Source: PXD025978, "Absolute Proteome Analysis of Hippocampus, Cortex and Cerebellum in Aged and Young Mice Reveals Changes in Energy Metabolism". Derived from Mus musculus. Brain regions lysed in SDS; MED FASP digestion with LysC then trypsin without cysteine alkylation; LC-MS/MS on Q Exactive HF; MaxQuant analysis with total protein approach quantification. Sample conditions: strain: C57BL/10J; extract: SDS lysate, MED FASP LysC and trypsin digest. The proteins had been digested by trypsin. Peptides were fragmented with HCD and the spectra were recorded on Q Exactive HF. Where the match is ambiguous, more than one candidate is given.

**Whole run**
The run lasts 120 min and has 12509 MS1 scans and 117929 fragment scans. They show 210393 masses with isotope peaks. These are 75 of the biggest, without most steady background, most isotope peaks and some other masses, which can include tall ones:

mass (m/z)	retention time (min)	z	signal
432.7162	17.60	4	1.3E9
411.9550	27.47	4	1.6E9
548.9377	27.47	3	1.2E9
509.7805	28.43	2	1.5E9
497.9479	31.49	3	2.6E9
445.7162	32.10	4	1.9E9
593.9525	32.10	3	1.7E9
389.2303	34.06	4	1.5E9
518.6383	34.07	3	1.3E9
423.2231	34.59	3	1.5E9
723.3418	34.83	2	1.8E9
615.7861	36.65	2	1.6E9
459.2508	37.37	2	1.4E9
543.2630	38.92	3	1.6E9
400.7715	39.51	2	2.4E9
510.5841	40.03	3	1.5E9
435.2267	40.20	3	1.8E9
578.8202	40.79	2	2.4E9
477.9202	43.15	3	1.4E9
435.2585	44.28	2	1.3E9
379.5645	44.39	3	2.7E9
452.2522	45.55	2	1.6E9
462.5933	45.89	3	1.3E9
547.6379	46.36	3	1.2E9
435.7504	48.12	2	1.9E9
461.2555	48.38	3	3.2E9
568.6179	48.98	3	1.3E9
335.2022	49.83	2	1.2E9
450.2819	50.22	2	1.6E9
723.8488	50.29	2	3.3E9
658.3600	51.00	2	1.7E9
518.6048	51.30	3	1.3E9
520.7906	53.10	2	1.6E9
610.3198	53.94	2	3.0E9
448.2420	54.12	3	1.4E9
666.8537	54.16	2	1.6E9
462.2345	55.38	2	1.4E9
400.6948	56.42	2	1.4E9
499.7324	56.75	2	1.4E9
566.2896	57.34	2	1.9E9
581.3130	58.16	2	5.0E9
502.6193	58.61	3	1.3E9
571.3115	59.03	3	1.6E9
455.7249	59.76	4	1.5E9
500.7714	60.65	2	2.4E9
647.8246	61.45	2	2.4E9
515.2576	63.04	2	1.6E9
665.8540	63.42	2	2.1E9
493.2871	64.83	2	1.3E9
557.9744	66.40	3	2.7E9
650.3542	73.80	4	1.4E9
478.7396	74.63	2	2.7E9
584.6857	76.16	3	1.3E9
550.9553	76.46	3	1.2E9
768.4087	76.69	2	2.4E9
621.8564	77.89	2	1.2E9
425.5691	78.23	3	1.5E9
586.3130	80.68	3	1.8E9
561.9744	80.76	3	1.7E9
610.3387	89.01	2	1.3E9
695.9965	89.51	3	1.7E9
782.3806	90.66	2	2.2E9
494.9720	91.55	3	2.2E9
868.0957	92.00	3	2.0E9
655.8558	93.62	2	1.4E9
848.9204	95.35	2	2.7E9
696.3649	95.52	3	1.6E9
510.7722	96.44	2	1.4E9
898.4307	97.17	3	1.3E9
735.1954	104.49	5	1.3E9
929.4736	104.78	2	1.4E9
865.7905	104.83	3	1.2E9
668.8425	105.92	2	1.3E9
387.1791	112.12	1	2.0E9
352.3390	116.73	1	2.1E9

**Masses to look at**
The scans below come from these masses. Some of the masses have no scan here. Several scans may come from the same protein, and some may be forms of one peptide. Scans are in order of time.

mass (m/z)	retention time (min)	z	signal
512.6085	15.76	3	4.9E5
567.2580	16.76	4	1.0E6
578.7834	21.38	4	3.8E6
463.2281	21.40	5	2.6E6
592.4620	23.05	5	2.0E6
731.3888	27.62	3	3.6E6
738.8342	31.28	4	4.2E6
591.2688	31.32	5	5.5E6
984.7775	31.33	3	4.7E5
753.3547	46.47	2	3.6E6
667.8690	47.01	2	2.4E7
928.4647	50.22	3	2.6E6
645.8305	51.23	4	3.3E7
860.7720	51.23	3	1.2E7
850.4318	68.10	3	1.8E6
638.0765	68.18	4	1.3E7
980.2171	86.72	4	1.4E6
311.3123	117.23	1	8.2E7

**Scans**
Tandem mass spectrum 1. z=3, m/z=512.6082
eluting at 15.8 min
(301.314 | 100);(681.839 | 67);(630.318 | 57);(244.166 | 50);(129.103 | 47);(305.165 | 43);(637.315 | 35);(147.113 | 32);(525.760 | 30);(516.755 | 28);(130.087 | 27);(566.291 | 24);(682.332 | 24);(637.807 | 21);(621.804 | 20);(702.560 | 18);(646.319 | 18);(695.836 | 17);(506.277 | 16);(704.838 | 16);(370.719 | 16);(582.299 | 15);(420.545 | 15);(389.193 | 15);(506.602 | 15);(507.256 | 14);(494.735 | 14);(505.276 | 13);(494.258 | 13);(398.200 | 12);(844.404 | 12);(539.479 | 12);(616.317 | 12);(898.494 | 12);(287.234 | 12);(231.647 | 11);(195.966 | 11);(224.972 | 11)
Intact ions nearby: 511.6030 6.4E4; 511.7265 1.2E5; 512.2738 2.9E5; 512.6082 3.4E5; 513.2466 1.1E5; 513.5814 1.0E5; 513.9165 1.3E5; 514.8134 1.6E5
Annotated peaks: y(1) = 147.113, y(2) = 244.166, y(7)^2 = 370.719, y(9) = 898.494, b(6) = 637.315, b(8)^2 = 398.200, b(11)^2 = 525.760, b(12)^2 = 582.299, b(13)^2 = 646.319, y(1)-H2O = 129.103, y(1)-NH3 = 130.087, b(8)-H2O^2 = 389.193, b(11)-H2O^2 = 516.755, b(13)-NH3^2 = 637.807, parent-H2O^3 = 506.277, parent-NH3^3 = 506.602
Possible peptides:
1) GSRQAHTGPSALQPK at M+1 (highly likely, 90%)
From: Protein bassoon (Bsn, O88737)

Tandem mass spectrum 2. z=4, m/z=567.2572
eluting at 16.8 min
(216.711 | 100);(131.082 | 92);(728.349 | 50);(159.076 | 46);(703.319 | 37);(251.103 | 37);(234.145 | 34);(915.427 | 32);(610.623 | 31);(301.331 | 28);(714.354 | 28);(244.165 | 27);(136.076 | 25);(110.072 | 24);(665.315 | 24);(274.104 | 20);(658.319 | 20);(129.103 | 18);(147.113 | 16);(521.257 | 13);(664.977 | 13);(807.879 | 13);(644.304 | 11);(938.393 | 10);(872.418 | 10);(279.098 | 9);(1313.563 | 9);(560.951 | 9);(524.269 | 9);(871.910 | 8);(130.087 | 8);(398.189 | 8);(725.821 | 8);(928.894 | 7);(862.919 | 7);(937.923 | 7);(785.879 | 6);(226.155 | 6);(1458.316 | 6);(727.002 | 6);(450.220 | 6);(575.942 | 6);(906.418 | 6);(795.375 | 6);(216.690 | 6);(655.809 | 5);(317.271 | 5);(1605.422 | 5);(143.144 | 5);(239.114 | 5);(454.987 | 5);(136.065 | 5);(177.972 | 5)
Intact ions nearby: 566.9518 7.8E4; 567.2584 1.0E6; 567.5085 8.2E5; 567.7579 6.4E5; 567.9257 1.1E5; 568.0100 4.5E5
Annotated peaks: y(1) = 147.113, y(2) = 234.145, y(4) = 450.220, y(5) = 521.257, y(6) = 658.319, y(7) = 795.375, y(7)^2 = 398.189, y(15)^2 = 807.879, y(16)^2 = 871.910, y(17)^2 = 915.427, y(17)^3 = 610.623, y(18)^3 = 664.977, y(19)^3 = 703.319, y(20)^3 = 727.002, b(2) = 159.076, b(3) = 274.104, y(1)-H2O = 129.103, y(1)-NH3 = 130.087, y(17)-H2O^2 = 906.418, a(2) = 131.082, internal YS = 251.103, internal DY = 279.098, imm H = 110.072, imm Y = 136.076, y(18)^3 isotope = 665.315, y(16)^2 isotope = 872.418
Possible peptides:
1) SADYSQSSRAPSAYHHASESK (almost certain, 99%)
From: Protein bassoon (Bsn, O88737)

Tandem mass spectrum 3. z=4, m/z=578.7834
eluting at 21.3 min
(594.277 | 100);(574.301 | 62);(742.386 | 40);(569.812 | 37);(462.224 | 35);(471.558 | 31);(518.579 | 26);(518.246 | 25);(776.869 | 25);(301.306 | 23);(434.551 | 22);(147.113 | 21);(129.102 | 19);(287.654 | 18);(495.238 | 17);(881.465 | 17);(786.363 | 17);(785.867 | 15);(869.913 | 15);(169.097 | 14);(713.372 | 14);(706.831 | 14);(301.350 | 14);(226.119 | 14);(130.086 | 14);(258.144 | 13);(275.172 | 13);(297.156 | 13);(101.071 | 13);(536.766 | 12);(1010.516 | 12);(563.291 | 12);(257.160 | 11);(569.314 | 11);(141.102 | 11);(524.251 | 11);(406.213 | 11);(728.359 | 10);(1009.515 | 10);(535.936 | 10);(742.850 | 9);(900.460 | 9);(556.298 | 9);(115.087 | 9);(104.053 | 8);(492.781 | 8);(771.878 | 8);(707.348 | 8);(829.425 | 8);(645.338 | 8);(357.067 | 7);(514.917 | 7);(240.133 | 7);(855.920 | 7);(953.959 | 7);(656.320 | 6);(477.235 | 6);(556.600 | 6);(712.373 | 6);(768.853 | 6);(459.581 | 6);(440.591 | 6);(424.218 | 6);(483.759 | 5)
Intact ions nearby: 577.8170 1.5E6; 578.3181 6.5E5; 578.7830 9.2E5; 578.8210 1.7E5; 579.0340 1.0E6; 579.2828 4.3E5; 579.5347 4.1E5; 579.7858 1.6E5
Annotated peaks: y(1) = 147.113, y(2) = 275.172, y(3) = 406.213, y(5) = 574.301, y(5)^2 = 287.654, y(6) = 645.338, y(7) = 742.386, y(8) = 829.425, y(9) = 900.460, y(11)^2 = 563.291, b(10)^2 = 594.277, b(12)^2 = 706.831, b(12)^3 = 471.558, b(13)^3 = 495.238, b(14)^2 = 785.867, b(14)^3 = 524.251, b(15)^3 = 556.600, b(16)^2 = 869.913, b(18)^2 = 953.959, y(1)-H2O = 129.102, y(1)-NH3 = 130.086, y(2)-H2O = 257.160, y(2)-NH3 = 258.144, y(10)-H2O = 1010.516, b(14)-H2O^2 = 776.869, internal PA-CO = 141.102, internal PA = 169.097, internal PQ = 226.119, internal APA = 240.133, internal PQA = 297.156, imm Q = 101.071, imm M = 104.053, b(14)^2 isotope = 786.363
Possible peptides:
1) DMGRHEARPHPQASPAPAMQK (highly likely, 90%)
From: Protein bassoon (Bsn, O88737)

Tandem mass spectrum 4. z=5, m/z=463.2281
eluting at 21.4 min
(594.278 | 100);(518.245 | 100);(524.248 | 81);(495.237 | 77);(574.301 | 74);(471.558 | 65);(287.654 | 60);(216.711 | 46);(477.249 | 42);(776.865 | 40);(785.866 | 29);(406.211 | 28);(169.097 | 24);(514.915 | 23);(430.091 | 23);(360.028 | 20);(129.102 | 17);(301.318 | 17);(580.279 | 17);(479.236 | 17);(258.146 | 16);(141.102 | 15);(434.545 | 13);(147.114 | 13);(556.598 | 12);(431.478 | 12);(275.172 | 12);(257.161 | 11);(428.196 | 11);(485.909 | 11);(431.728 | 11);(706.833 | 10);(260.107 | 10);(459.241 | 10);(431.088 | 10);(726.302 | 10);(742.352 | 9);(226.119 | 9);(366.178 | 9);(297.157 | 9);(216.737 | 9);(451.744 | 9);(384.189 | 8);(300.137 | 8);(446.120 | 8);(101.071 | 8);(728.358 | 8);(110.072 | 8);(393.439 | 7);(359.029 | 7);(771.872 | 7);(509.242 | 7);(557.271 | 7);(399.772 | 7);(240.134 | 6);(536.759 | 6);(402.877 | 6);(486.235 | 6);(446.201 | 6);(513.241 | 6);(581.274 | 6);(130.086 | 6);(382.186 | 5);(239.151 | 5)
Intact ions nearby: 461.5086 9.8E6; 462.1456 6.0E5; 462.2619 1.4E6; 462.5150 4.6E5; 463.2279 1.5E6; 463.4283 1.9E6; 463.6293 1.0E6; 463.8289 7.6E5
Same neutral mass as scan 3, in a different charge state and at about the same time. The peaks in common include that scan's b(14)^2, b(14)^3, b(15)^3, y(1), y(2), y(3), y(5) and y(5)^2.
Annotated peaks: y(1) = 147.114, y(2) = 275.172, y(3) = 406.211, y(4) = 477.249, y(5) = 574.301, y(5)^2 = 287.654, b(6) = 726.302, b(10)^2 = 594.278, b(12)^2 = 706.833, b(12)^3 = 471.558, b(13)^2 = 742.352, b(13)^3 = 495.237, b(14)^2 = 785.866, b(14)^3 = 524.248, b(15)^3 = 556.598, b(16)^3 = 580.279, y(1)-H2O = 129.102, y(1)-NH3 = 130.086, y(2)-H2O = 257.161, y(2)-NH3 = 258.146, y(4)-H2O = 459.241, y(5)-NH3 = 557.271, b(14)-H2O^2 = 776.865, internal PA-CO = 141.102, internal PA = 169.097, internal PQ = 226.119, internal APA = 240.134, internal MQ = 260.107, internal PQA = 297.157, internal PAM = 300.137, internal PQAS = 384.189, internal PAMQ = 428.196, imm Q = 101.071, imm H = 110.072
Possible peptides:
1) DMGRHEARPHPQASPAPAMQK (almost certain, 99%)
From: Protein bassoon (Bsn, O88737)

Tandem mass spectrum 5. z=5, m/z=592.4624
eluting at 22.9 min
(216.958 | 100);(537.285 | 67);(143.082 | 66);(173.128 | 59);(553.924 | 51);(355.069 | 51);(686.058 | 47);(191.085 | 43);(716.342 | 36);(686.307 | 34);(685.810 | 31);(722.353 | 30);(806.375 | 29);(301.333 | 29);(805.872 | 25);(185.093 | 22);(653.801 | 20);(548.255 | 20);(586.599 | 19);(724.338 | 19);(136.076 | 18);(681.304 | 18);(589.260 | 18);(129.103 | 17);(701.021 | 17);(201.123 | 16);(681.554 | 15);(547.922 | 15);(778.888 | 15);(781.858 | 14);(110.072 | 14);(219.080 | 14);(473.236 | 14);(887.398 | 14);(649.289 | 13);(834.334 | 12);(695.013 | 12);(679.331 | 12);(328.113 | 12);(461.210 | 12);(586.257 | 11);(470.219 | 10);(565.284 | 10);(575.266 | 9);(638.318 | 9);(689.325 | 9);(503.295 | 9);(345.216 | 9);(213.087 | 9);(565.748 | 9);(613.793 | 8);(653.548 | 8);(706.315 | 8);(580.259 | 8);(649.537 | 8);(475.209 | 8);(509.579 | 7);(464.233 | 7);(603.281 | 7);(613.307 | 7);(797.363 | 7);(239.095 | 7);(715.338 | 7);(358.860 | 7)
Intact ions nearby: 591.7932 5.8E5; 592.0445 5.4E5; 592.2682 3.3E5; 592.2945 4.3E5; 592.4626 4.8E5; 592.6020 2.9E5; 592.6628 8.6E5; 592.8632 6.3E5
Annotated peaks: y(9)^2 = 537.285, y(11)^2 = 638.318, y(13)^2 = 724.338, y(14)^2 = 805.872, y(15)^2 = 887.398, b(2) = 219.080, y(1)-H2O = 129.103, y(13)-H2O^2 = 715.338, y(14)-NH3^2 = 797.363, a(2) = 191.085, imm H = 110.072, imm Y = 136.076, y(14)^2 isotope = 806.375
Possible peptides:
1) SMESN(+0.98)GRPSTHYYGDSDYRHGARADK (about even, 60%)
From: Protein bassoon (Bsn, O88737), if the peptide is right

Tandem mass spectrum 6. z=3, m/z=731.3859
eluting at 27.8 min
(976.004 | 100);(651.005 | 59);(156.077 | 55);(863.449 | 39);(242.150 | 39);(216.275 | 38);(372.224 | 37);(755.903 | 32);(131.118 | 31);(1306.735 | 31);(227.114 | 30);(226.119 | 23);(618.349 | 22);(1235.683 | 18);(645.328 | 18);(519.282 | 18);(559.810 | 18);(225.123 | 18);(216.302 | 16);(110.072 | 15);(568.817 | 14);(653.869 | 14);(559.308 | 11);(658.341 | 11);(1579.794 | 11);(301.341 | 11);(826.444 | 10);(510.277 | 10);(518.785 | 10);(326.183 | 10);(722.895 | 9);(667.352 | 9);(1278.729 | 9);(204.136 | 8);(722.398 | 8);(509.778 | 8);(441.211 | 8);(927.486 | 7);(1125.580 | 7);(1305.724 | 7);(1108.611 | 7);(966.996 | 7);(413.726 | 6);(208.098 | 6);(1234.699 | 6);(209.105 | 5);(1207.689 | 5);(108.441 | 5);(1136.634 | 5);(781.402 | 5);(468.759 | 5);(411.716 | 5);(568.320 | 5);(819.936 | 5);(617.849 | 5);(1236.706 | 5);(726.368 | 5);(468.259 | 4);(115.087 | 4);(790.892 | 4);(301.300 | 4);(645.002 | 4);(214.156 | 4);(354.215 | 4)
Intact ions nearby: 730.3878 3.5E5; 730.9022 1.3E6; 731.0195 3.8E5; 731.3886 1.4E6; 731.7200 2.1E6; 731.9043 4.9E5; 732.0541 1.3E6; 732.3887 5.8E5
Annotated peaks: y(2) = 204.136, y(4) = 372.224, y(9) = 826.444, y(9)^2 = 413.726, y(16)^2 = 755.903, y(17)^2 = 819.936, y(18)^2 = 863.449, y(19)^2 = 927.486, y(20)^2 = 976.004, y(20)^3 = 651.005, b(2) = 242.150, y(4)-H2O = 354.215, y(20)-H2O^2 = 966.996, b(2)-NH3 = 225.123, a(2) = 214.156, internal PAG = 226.119, internal QPQS = 441.211
Possible peptides:
1) LQPQSQPTTRGTAPAASQPAGK (highly likely, 90%)
From: Protein bassoon (Bsn, O88737)

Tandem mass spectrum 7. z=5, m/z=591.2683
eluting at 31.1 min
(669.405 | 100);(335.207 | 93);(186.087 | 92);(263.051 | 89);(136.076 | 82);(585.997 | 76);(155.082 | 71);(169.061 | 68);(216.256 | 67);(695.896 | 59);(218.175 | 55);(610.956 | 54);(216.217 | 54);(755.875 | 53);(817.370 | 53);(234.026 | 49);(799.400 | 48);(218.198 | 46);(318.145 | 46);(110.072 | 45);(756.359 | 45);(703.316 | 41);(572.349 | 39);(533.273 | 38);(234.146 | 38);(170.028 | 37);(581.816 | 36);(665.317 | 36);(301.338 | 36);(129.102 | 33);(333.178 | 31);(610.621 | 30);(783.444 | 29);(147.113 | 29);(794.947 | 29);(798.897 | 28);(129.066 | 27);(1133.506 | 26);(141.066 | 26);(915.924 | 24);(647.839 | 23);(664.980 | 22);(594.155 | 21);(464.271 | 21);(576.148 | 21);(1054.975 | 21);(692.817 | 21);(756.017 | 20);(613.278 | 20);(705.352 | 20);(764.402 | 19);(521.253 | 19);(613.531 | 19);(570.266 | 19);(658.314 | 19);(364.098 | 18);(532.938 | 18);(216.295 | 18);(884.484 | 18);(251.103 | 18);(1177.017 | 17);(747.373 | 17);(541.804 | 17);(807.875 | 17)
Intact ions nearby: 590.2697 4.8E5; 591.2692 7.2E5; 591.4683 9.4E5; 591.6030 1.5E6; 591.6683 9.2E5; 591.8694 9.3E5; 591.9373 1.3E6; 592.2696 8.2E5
Against scan 2, the neutral mass is about 686.31 Da heavier. The peaks in common include scan 2's y(1), y(2), y(5), y(6), y(15)^2, y(17)^3, y(18)^3 and y(19)^3.
Annotated peaks: y(1) = 147.113, y(2) = 234.146, y(5) = 521.253, y(6) = 658.314, y(15)^2 = 807.875, y(17)^3 = 610.621, y(18)^3 = 664.980, y(19)^3 = 703.316, y(21)^2 = 1133.506, y(21)^3 = 756.017, y(22)^2 = 1177.017, y(23)^3 = 817.370, b(2) = 186.087, y(1)-H2O = 129.102, b(2)-NH3 = 169.061, internal PGY = 318.145, imm H = 110.072, imm Y = 136.076, y(17)^3 isotope = 610.956, y(18)^3 isotope = 665.317
Possible peptides:
1) GQPGYPSSADYSQSSRAPSAYHHASESK (highly likely, 90%)
From: Protein bassoon (Bsn, O88737)

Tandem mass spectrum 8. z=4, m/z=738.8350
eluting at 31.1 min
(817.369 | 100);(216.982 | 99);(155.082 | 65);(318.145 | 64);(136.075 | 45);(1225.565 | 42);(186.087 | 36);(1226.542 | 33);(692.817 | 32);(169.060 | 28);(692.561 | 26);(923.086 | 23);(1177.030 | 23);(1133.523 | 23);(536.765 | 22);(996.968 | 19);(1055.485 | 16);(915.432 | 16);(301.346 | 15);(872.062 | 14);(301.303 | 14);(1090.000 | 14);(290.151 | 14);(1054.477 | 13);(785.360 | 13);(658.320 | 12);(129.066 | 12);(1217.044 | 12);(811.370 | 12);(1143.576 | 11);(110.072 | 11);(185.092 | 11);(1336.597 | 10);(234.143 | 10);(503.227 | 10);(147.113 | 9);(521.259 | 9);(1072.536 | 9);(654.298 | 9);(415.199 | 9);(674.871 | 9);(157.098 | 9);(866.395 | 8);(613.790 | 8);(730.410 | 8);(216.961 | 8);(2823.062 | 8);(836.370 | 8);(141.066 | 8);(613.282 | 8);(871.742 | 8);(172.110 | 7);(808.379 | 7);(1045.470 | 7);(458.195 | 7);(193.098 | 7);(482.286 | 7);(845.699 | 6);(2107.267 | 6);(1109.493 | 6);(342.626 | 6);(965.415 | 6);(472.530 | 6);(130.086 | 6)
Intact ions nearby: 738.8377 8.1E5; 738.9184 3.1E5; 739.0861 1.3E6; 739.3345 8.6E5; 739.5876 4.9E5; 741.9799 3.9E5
Same neutral mass as scan 7, at another charge and at about the same time. The peaks in common include that scan's b(2), y(1), y(2), y(5), y(6), y(21)^2, y(22)^2 and y(23)^3.
Annotated peaks: y(1) = 147.113, y(2) = 234.143, y(5) = 521.259, y(6) = 658.320, y(17)^2 = 915.432, y(18)^2 = 996.968, y(19)^2 = 1054.477, y(20)^2 = 1090.000, y(21)^2 = 1133.523, y(22)^2 = 1177.030, y(23)^2 = 1225.565, y(23)^3 = 817.369, y(24)^3 = 871.742, y(26)^3 = 923.086, b(2) = 186.087, b(5) = 503.227, b(23)^3 = 811.370, y(1)-NH3 = 130.086, y(19)-H2O^2 = 1045.470, y(23)-NH3^2 = 1217.044, b(2)-NH3 = 169.060, internal PG = 155.082, internal PS-CO = 157.098, internal PS = 185.092, internal PGY = 318.145, internal PGYP = 415.199, imm H = 110.072, imm Y = 136.075
Possible peptides:
1) GQPGYPSSADYSQSSRAPSAYHHASESK (highly likely, 90%)
From: Protein bassoon (Bsn, O88737)

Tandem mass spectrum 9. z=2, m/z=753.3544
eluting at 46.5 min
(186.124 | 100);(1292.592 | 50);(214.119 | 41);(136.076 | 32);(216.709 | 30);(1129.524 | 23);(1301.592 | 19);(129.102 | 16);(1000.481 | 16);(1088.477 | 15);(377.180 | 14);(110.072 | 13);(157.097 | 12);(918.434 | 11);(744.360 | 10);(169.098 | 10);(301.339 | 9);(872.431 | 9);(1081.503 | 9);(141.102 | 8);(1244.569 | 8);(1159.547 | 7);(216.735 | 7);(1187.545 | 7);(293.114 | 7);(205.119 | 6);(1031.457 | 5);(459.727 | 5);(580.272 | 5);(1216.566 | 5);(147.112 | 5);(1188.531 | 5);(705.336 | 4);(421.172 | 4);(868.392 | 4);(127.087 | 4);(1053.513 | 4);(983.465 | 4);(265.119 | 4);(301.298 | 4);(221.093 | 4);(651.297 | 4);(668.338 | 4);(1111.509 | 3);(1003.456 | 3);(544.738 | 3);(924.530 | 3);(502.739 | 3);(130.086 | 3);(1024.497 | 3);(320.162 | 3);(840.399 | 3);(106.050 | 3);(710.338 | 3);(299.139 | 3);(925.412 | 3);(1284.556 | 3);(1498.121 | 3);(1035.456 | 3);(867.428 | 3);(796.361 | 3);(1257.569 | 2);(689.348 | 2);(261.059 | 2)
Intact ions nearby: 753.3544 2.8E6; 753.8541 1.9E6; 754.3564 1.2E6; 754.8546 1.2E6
Annotated peaks: y(1) = 106.050, y(2) = 205.119, y(6) = 744.360, y(7) = 872.431, y(8) = 1000.481, y(9) = 1129.524, y(10) = 1292.592, b(2) = 214.119, b(3) = 377.180, b(7) = 918.434, b(7)^2 = 459.727, b(8) = 1081.503, b(9) = 1244.569, b(10) = 1301.592, b(10)^2 = 651.297, y(8)-NH3 = 983.465, y(9)-H2O = 1111.509, b(10)-NH3 = 1284.556, a(2) = 186.124, a(8) = 1053.513, internal GV-CO = 129.102, internal GV = 157.097, internal YG = 221.093, internal YE-CO = 265.119, internal YE = 293.114, internal YGV = 320.162, internal YEQ = 421.172, imm Y = 136.076
Possible peptides:
1) NVYEQQRYYGVS (almost certain, 99%)
From: Protein bassoon (Bsn, O88737)

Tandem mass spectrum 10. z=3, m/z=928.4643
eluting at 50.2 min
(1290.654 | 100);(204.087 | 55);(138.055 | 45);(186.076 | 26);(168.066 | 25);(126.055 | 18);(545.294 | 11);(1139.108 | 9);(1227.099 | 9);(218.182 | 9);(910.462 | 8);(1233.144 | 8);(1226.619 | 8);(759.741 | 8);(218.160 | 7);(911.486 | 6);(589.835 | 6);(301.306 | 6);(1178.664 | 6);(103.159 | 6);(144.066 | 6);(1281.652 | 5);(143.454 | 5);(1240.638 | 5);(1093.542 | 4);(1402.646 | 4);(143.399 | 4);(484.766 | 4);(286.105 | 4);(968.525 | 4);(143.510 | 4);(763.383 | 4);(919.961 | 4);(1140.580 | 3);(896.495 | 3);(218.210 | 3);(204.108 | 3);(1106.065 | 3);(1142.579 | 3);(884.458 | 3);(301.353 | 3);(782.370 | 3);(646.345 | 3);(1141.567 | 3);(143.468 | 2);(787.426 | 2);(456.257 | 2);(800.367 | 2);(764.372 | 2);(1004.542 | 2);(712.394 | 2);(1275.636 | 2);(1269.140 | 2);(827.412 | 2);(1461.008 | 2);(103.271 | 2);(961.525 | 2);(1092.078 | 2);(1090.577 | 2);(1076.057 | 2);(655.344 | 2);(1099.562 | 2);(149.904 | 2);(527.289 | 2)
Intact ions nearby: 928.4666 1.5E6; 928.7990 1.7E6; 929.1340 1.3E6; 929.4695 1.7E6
Annotated peaks: none made
Possible peptides: no confident match

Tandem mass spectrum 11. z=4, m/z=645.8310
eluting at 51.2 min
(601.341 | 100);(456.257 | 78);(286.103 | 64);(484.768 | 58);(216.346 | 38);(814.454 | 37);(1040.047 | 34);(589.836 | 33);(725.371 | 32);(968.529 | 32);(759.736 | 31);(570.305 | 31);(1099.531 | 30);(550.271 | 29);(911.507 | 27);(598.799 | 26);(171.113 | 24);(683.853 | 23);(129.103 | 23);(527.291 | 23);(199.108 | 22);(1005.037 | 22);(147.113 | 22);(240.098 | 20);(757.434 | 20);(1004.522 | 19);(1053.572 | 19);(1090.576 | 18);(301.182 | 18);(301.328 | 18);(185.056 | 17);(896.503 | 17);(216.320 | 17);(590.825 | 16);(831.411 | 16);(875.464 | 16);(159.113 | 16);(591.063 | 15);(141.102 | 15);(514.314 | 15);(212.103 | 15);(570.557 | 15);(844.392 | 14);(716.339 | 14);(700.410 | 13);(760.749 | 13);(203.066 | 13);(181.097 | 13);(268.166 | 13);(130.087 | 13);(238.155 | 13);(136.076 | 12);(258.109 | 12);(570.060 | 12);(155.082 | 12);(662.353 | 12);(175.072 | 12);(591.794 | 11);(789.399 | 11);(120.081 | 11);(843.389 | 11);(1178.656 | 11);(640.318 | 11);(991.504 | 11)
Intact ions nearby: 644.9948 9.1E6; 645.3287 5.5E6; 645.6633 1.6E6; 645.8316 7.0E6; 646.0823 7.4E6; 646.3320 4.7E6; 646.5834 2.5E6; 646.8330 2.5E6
Annotated peaks: y(1) = 147.113, y(5) = 514.314, y(6) = 601.341, y(7) = 700.410, y(8) = 757.434, y(9) = 814.454, y(10) = 911.507, y(10)^2 = 456.257, y(11) = 968.529, y(11)^2 = 484.768, y(13) = 1178.656, y(13)^2 = 589.836, y(18)^2 = 896.503, y(21)^2 = 1040.047, y(22)^2 = 1090.576, y(23)^3 = 759.736, b(2) = 203.066, y(1)-H2O = 129.103, y(1)-NH3 = 130.087, b(2)-H2O = 185.056, b(3)-H2O = 286.103, a(2) = 175.072, internal GP = 155.082, internal LG = 171.113, internal TP-H2O = 181.097, internal TP = 199.108, internal GPG = 212.103, internal PLG = 268.166, internal QRLE = 527.291
Possible peptides:
1) DSTPTASESQRLEPLGPGGVSGRPGK (almost certain, 99%)
From: Protein bassoon (Bsn, O88737)

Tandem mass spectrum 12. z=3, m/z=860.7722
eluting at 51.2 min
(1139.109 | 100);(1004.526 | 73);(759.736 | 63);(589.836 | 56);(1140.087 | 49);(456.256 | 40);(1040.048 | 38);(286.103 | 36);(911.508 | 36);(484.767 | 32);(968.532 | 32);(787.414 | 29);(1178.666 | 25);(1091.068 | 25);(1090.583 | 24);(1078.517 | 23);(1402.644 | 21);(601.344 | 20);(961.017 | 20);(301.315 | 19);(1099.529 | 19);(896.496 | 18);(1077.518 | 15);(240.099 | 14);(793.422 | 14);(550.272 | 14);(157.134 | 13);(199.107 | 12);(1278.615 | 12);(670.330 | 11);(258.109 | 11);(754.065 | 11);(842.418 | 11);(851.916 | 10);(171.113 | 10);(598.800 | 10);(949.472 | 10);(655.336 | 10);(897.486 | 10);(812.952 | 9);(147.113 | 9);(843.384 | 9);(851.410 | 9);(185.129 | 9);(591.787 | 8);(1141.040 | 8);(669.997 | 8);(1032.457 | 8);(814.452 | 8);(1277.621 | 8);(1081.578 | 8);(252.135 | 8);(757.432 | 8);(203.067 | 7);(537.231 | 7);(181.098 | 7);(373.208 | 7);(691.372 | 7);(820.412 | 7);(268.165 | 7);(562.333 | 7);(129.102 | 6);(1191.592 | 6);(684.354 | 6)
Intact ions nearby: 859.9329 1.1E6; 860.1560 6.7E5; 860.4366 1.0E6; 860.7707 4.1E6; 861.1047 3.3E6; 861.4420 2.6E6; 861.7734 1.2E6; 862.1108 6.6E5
The same neutral mass as scan 11, in a different charge state and at about the same time. The peaks in common include scan 11's y(11), y(11)^2, y(13), y(13)^2, y(18)^2, y(21)^2, y(22)^2 and y(23)^3.
Annotated peaks: y(1) = 147.113, y(6) = 601.344, y(8) = 757.432, y(9) = 814.452, y(10) = 911.508, y(10)^2 = 456.256, y(11) = 968.532, y(11)^2 = 484.767, y(13) = 1178.666, y(13)^2 = 589.836, y(18)^2 = 896.496, y(19)^2 = 961.017, y(20)^2 = 1004.526, y(21)^2 = 1040.048, y(22)^2 = 1090.583, y(23)^2 = 1139.109, y(23)^3 = 759.736, y(24)^3 = 793.422, b(2) = 203.067, b(13) = 1402.644, y(1)-H2O = 129.102, y(22)-H2O^2 = 1081.578, b(3)-H2O = 286.103, internal LG = 171.113, internal TP-H2O = 181.098, internal TP = 199.107, internal PLG = 268.165
Possible peptides:
1) DSTPTASESQRLEPLGPGGVSGRPGK (almost certain, 99%)
From: Protein bassoon (Bsn, O88737)

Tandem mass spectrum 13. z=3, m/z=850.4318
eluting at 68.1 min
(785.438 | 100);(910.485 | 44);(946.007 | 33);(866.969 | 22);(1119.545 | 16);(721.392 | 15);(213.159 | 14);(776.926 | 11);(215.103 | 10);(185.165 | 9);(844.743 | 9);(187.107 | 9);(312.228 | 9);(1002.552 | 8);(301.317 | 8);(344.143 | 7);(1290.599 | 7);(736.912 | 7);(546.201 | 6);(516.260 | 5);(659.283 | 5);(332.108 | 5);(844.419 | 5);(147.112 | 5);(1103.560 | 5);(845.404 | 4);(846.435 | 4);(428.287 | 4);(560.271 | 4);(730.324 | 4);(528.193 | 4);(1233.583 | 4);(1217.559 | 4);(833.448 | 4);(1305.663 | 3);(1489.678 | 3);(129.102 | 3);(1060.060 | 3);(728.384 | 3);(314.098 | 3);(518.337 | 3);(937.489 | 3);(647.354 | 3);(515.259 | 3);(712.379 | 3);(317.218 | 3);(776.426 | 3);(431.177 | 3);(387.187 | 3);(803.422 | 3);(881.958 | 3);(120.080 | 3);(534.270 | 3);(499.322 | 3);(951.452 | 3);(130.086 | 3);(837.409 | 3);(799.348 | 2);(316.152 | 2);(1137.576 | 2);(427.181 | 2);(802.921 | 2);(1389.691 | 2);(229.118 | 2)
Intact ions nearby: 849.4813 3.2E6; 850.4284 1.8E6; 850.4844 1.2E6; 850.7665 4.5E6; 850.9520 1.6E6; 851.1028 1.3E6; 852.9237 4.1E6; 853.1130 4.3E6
Annotated peaks: y(1) = 147.112, y(14)^2 = 736.912, y(15)^2 = 785.438, y(16)^2 = 866.969, y(17)^2 = 910.485, y(18)^2 = 946.007, y(19)^2 = 1002.552, y(20)^2 = 1060.060, b(2) = 215.103, b(3) = 344.143, b(4) = 431.177, b(5) = 546.201, b(6) = 659.283, b(7) = 730.324, y(1)-H2O = 129.102, y(1)-NH3 = 130.086, y(15)-H2O^2 = 776.426, y(15)-NH3^2 = 776.926, y(18)-NH3^2 = 937.489, b(5)-H2O = 528.193, b(8)-H2O = 799.348, a(2) = 187.107, a(3) = 316.152, internal VE = 229.118, internal ESD-H2O = 314.098, internal ESD = 332.108, internal SDLA = 387.187
Possible peptides:
1) DVESDLASYPPPTVSSSLTSRGRK (highly likely, 90%)
From: Protein bassoon (Bsn, O88737)
Apparently also in the isolation window: VIVVGNPANTNCLTASK (2+), giving b(2) = 213.159, b(3) = 312.228, y(8) = 837.409, y(9) = 951.452, y(11) = 1119.545, y(12) = 1233.583

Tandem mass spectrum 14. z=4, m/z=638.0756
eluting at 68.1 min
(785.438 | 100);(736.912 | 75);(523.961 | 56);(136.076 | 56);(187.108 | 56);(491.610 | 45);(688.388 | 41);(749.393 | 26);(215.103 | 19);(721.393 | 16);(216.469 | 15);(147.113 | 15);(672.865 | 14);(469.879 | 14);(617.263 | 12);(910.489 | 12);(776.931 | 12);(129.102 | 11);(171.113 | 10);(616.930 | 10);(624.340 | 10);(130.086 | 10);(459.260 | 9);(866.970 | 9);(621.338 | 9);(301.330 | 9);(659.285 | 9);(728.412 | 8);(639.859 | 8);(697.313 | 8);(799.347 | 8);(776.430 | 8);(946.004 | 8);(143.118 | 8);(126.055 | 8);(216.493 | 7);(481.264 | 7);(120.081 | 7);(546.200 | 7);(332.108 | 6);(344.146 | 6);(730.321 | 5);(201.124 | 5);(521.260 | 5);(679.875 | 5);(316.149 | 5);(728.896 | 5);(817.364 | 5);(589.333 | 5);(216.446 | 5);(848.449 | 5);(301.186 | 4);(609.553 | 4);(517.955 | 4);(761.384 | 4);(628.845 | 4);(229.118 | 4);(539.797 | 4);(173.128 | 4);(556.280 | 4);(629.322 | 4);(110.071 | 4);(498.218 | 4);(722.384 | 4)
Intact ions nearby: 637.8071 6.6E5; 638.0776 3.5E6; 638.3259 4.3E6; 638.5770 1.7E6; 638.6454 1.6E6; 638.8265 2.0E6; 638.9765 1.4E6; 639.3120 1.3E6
The same neutral mass as scan 13, in a different charge state and at about the same time. The peaks in common include scan 13's b(6), b(7), y(1), y(14)^2, y(15)^2, y(16)^2, y(17)^2 and y(18)^2.
Annotated peaks: y(1) = 147.113, y(10)^2 = 539.797, y(11)^2 = 589.333, y(12)^2 = 639.859, y(13)^2 = 688.388, y(13)^3 = 459.260, y(14)^2 = 736.912, y(14)^3 = 491.610, y(15)^2 = 785.438, y(15)^3 = 523.961, y(16)^2 = 866.970, y(17)^2 = 910.489, y(18)^2 = 946.004, b(2) = 215.103, b(3) = 344.146, b(5) = 546.200, b(6) = 659.285, b(7) = 730.321, b(8) = 817.364, y(1)-H2O = 129.102, y(1)-NH3 = 130.086, y(13)-NH3^2 = 679.875, y(15)-H2O^2 = 776.430, y(15)-NH3^2 = 776.931, b(8)-H2O = 799.347, a(2) = 187.108, a(3) = 316.149, internal TV-CO = 173.128, internal TV = 201.124, internal VE = 229.118, internal ESD = 332.108, imm Y = 136.076
Possible peptides:
1) DVESDLASYPPPTVSSSLTSRGRK (almost certain, 99%)
From: Protein bassoon (Bsn, O88737)

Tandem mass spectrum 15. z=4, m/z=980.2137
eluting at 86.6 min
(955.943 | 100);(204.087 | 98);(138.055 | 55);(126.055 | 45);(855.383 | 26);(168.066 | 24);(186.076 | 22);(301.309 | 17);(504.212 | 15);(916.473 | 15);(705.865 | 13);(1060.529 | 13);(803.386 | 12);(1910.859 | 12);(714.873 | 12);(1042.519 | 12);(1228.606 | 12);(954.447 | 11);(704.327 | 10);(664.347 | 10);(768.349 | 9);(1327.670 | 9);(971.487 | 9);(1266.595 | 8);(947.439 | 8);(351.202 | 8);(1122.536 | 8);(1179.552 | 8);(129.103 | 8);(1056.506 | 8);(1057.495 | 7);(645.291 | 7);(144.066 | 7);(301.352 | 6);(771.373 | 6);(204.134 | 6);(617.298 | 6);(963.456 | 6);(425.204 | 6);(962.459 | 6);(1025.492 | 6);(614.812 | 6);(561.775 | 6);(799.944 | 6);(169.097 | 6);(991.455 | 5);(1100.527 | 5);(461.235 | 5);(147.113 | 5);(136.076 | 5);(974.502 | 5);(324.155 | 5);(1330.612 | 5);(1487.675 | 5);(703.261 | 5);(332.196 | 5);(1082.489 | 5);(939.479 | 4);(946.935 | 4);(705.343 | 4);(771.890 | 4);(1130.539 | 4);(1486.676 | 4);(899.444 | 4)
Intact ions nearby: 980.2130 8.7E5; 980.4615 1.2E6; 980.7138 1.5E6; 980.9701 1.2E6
Annotated peaks: none made
Possible peptides: not identified

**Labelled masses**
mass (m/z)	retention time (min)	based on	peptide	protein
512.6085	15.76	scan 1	GSRQAHTGPSALQPK at M+1	Bsn
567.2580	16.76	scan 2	SADYSQSSRAPSAYHHASESK	Bsn
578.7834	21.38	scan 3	DMGRHEARPHPQASPAPAMQK	Bsn
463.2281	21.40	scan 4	DMGRHEARPHPQASPAPAMQK	Bsn
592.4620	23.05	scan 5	SMESN(+0.98)GRPSTHYYGDSDYRHGARADK (uncertain)	Bsn, if the peptide is right
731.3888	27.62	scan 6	LQPQSQPTTRGTAPAASQPAGK	Bsn
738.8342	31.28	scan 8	GQPGYPSSADYSQSSRAPSAYHHASESK	Bsn
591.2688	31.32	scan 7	GQPGYPSSADYSQSSRAPSAYHHASESK	Bsn
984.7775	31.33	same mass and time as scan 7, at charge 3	GQPGYPSSADYSQSSRAPSAYHHASESK	Bsn
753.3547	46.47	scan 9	NVYEQQRYYGVS	Bsn
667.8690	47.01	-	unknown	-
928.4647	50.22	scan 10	unknown	-
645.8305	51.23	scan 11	DSTPTASESQRLEPLGPGGVSGRPGK	Bsn
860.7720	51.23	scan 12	DSTPTASESQRLEPLGPGGVSGRPGK	Bsn
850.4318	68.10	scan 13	DVESDLASYPPPTVSSSLTSRGRK	Bsn
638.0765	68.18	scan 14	DVESDLASYPPPTVSSSLTSRGRK	Bsn
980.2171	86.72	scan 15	unknown	-
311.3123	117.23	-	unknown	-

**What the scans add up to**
- Scans 1, 2, 3, 4, 6, 7, 8, 9, 11, 12, 13 and 14: 8 peptides of Protein bassoon (Bsn, O88737). These scans cover residues 3252-3277, 3389-3412, 3424-3435, 3682-3702, 3704-3731, 3733-3747 and 3814-3835 of its 3942 residues. Scan 5 may belong here too.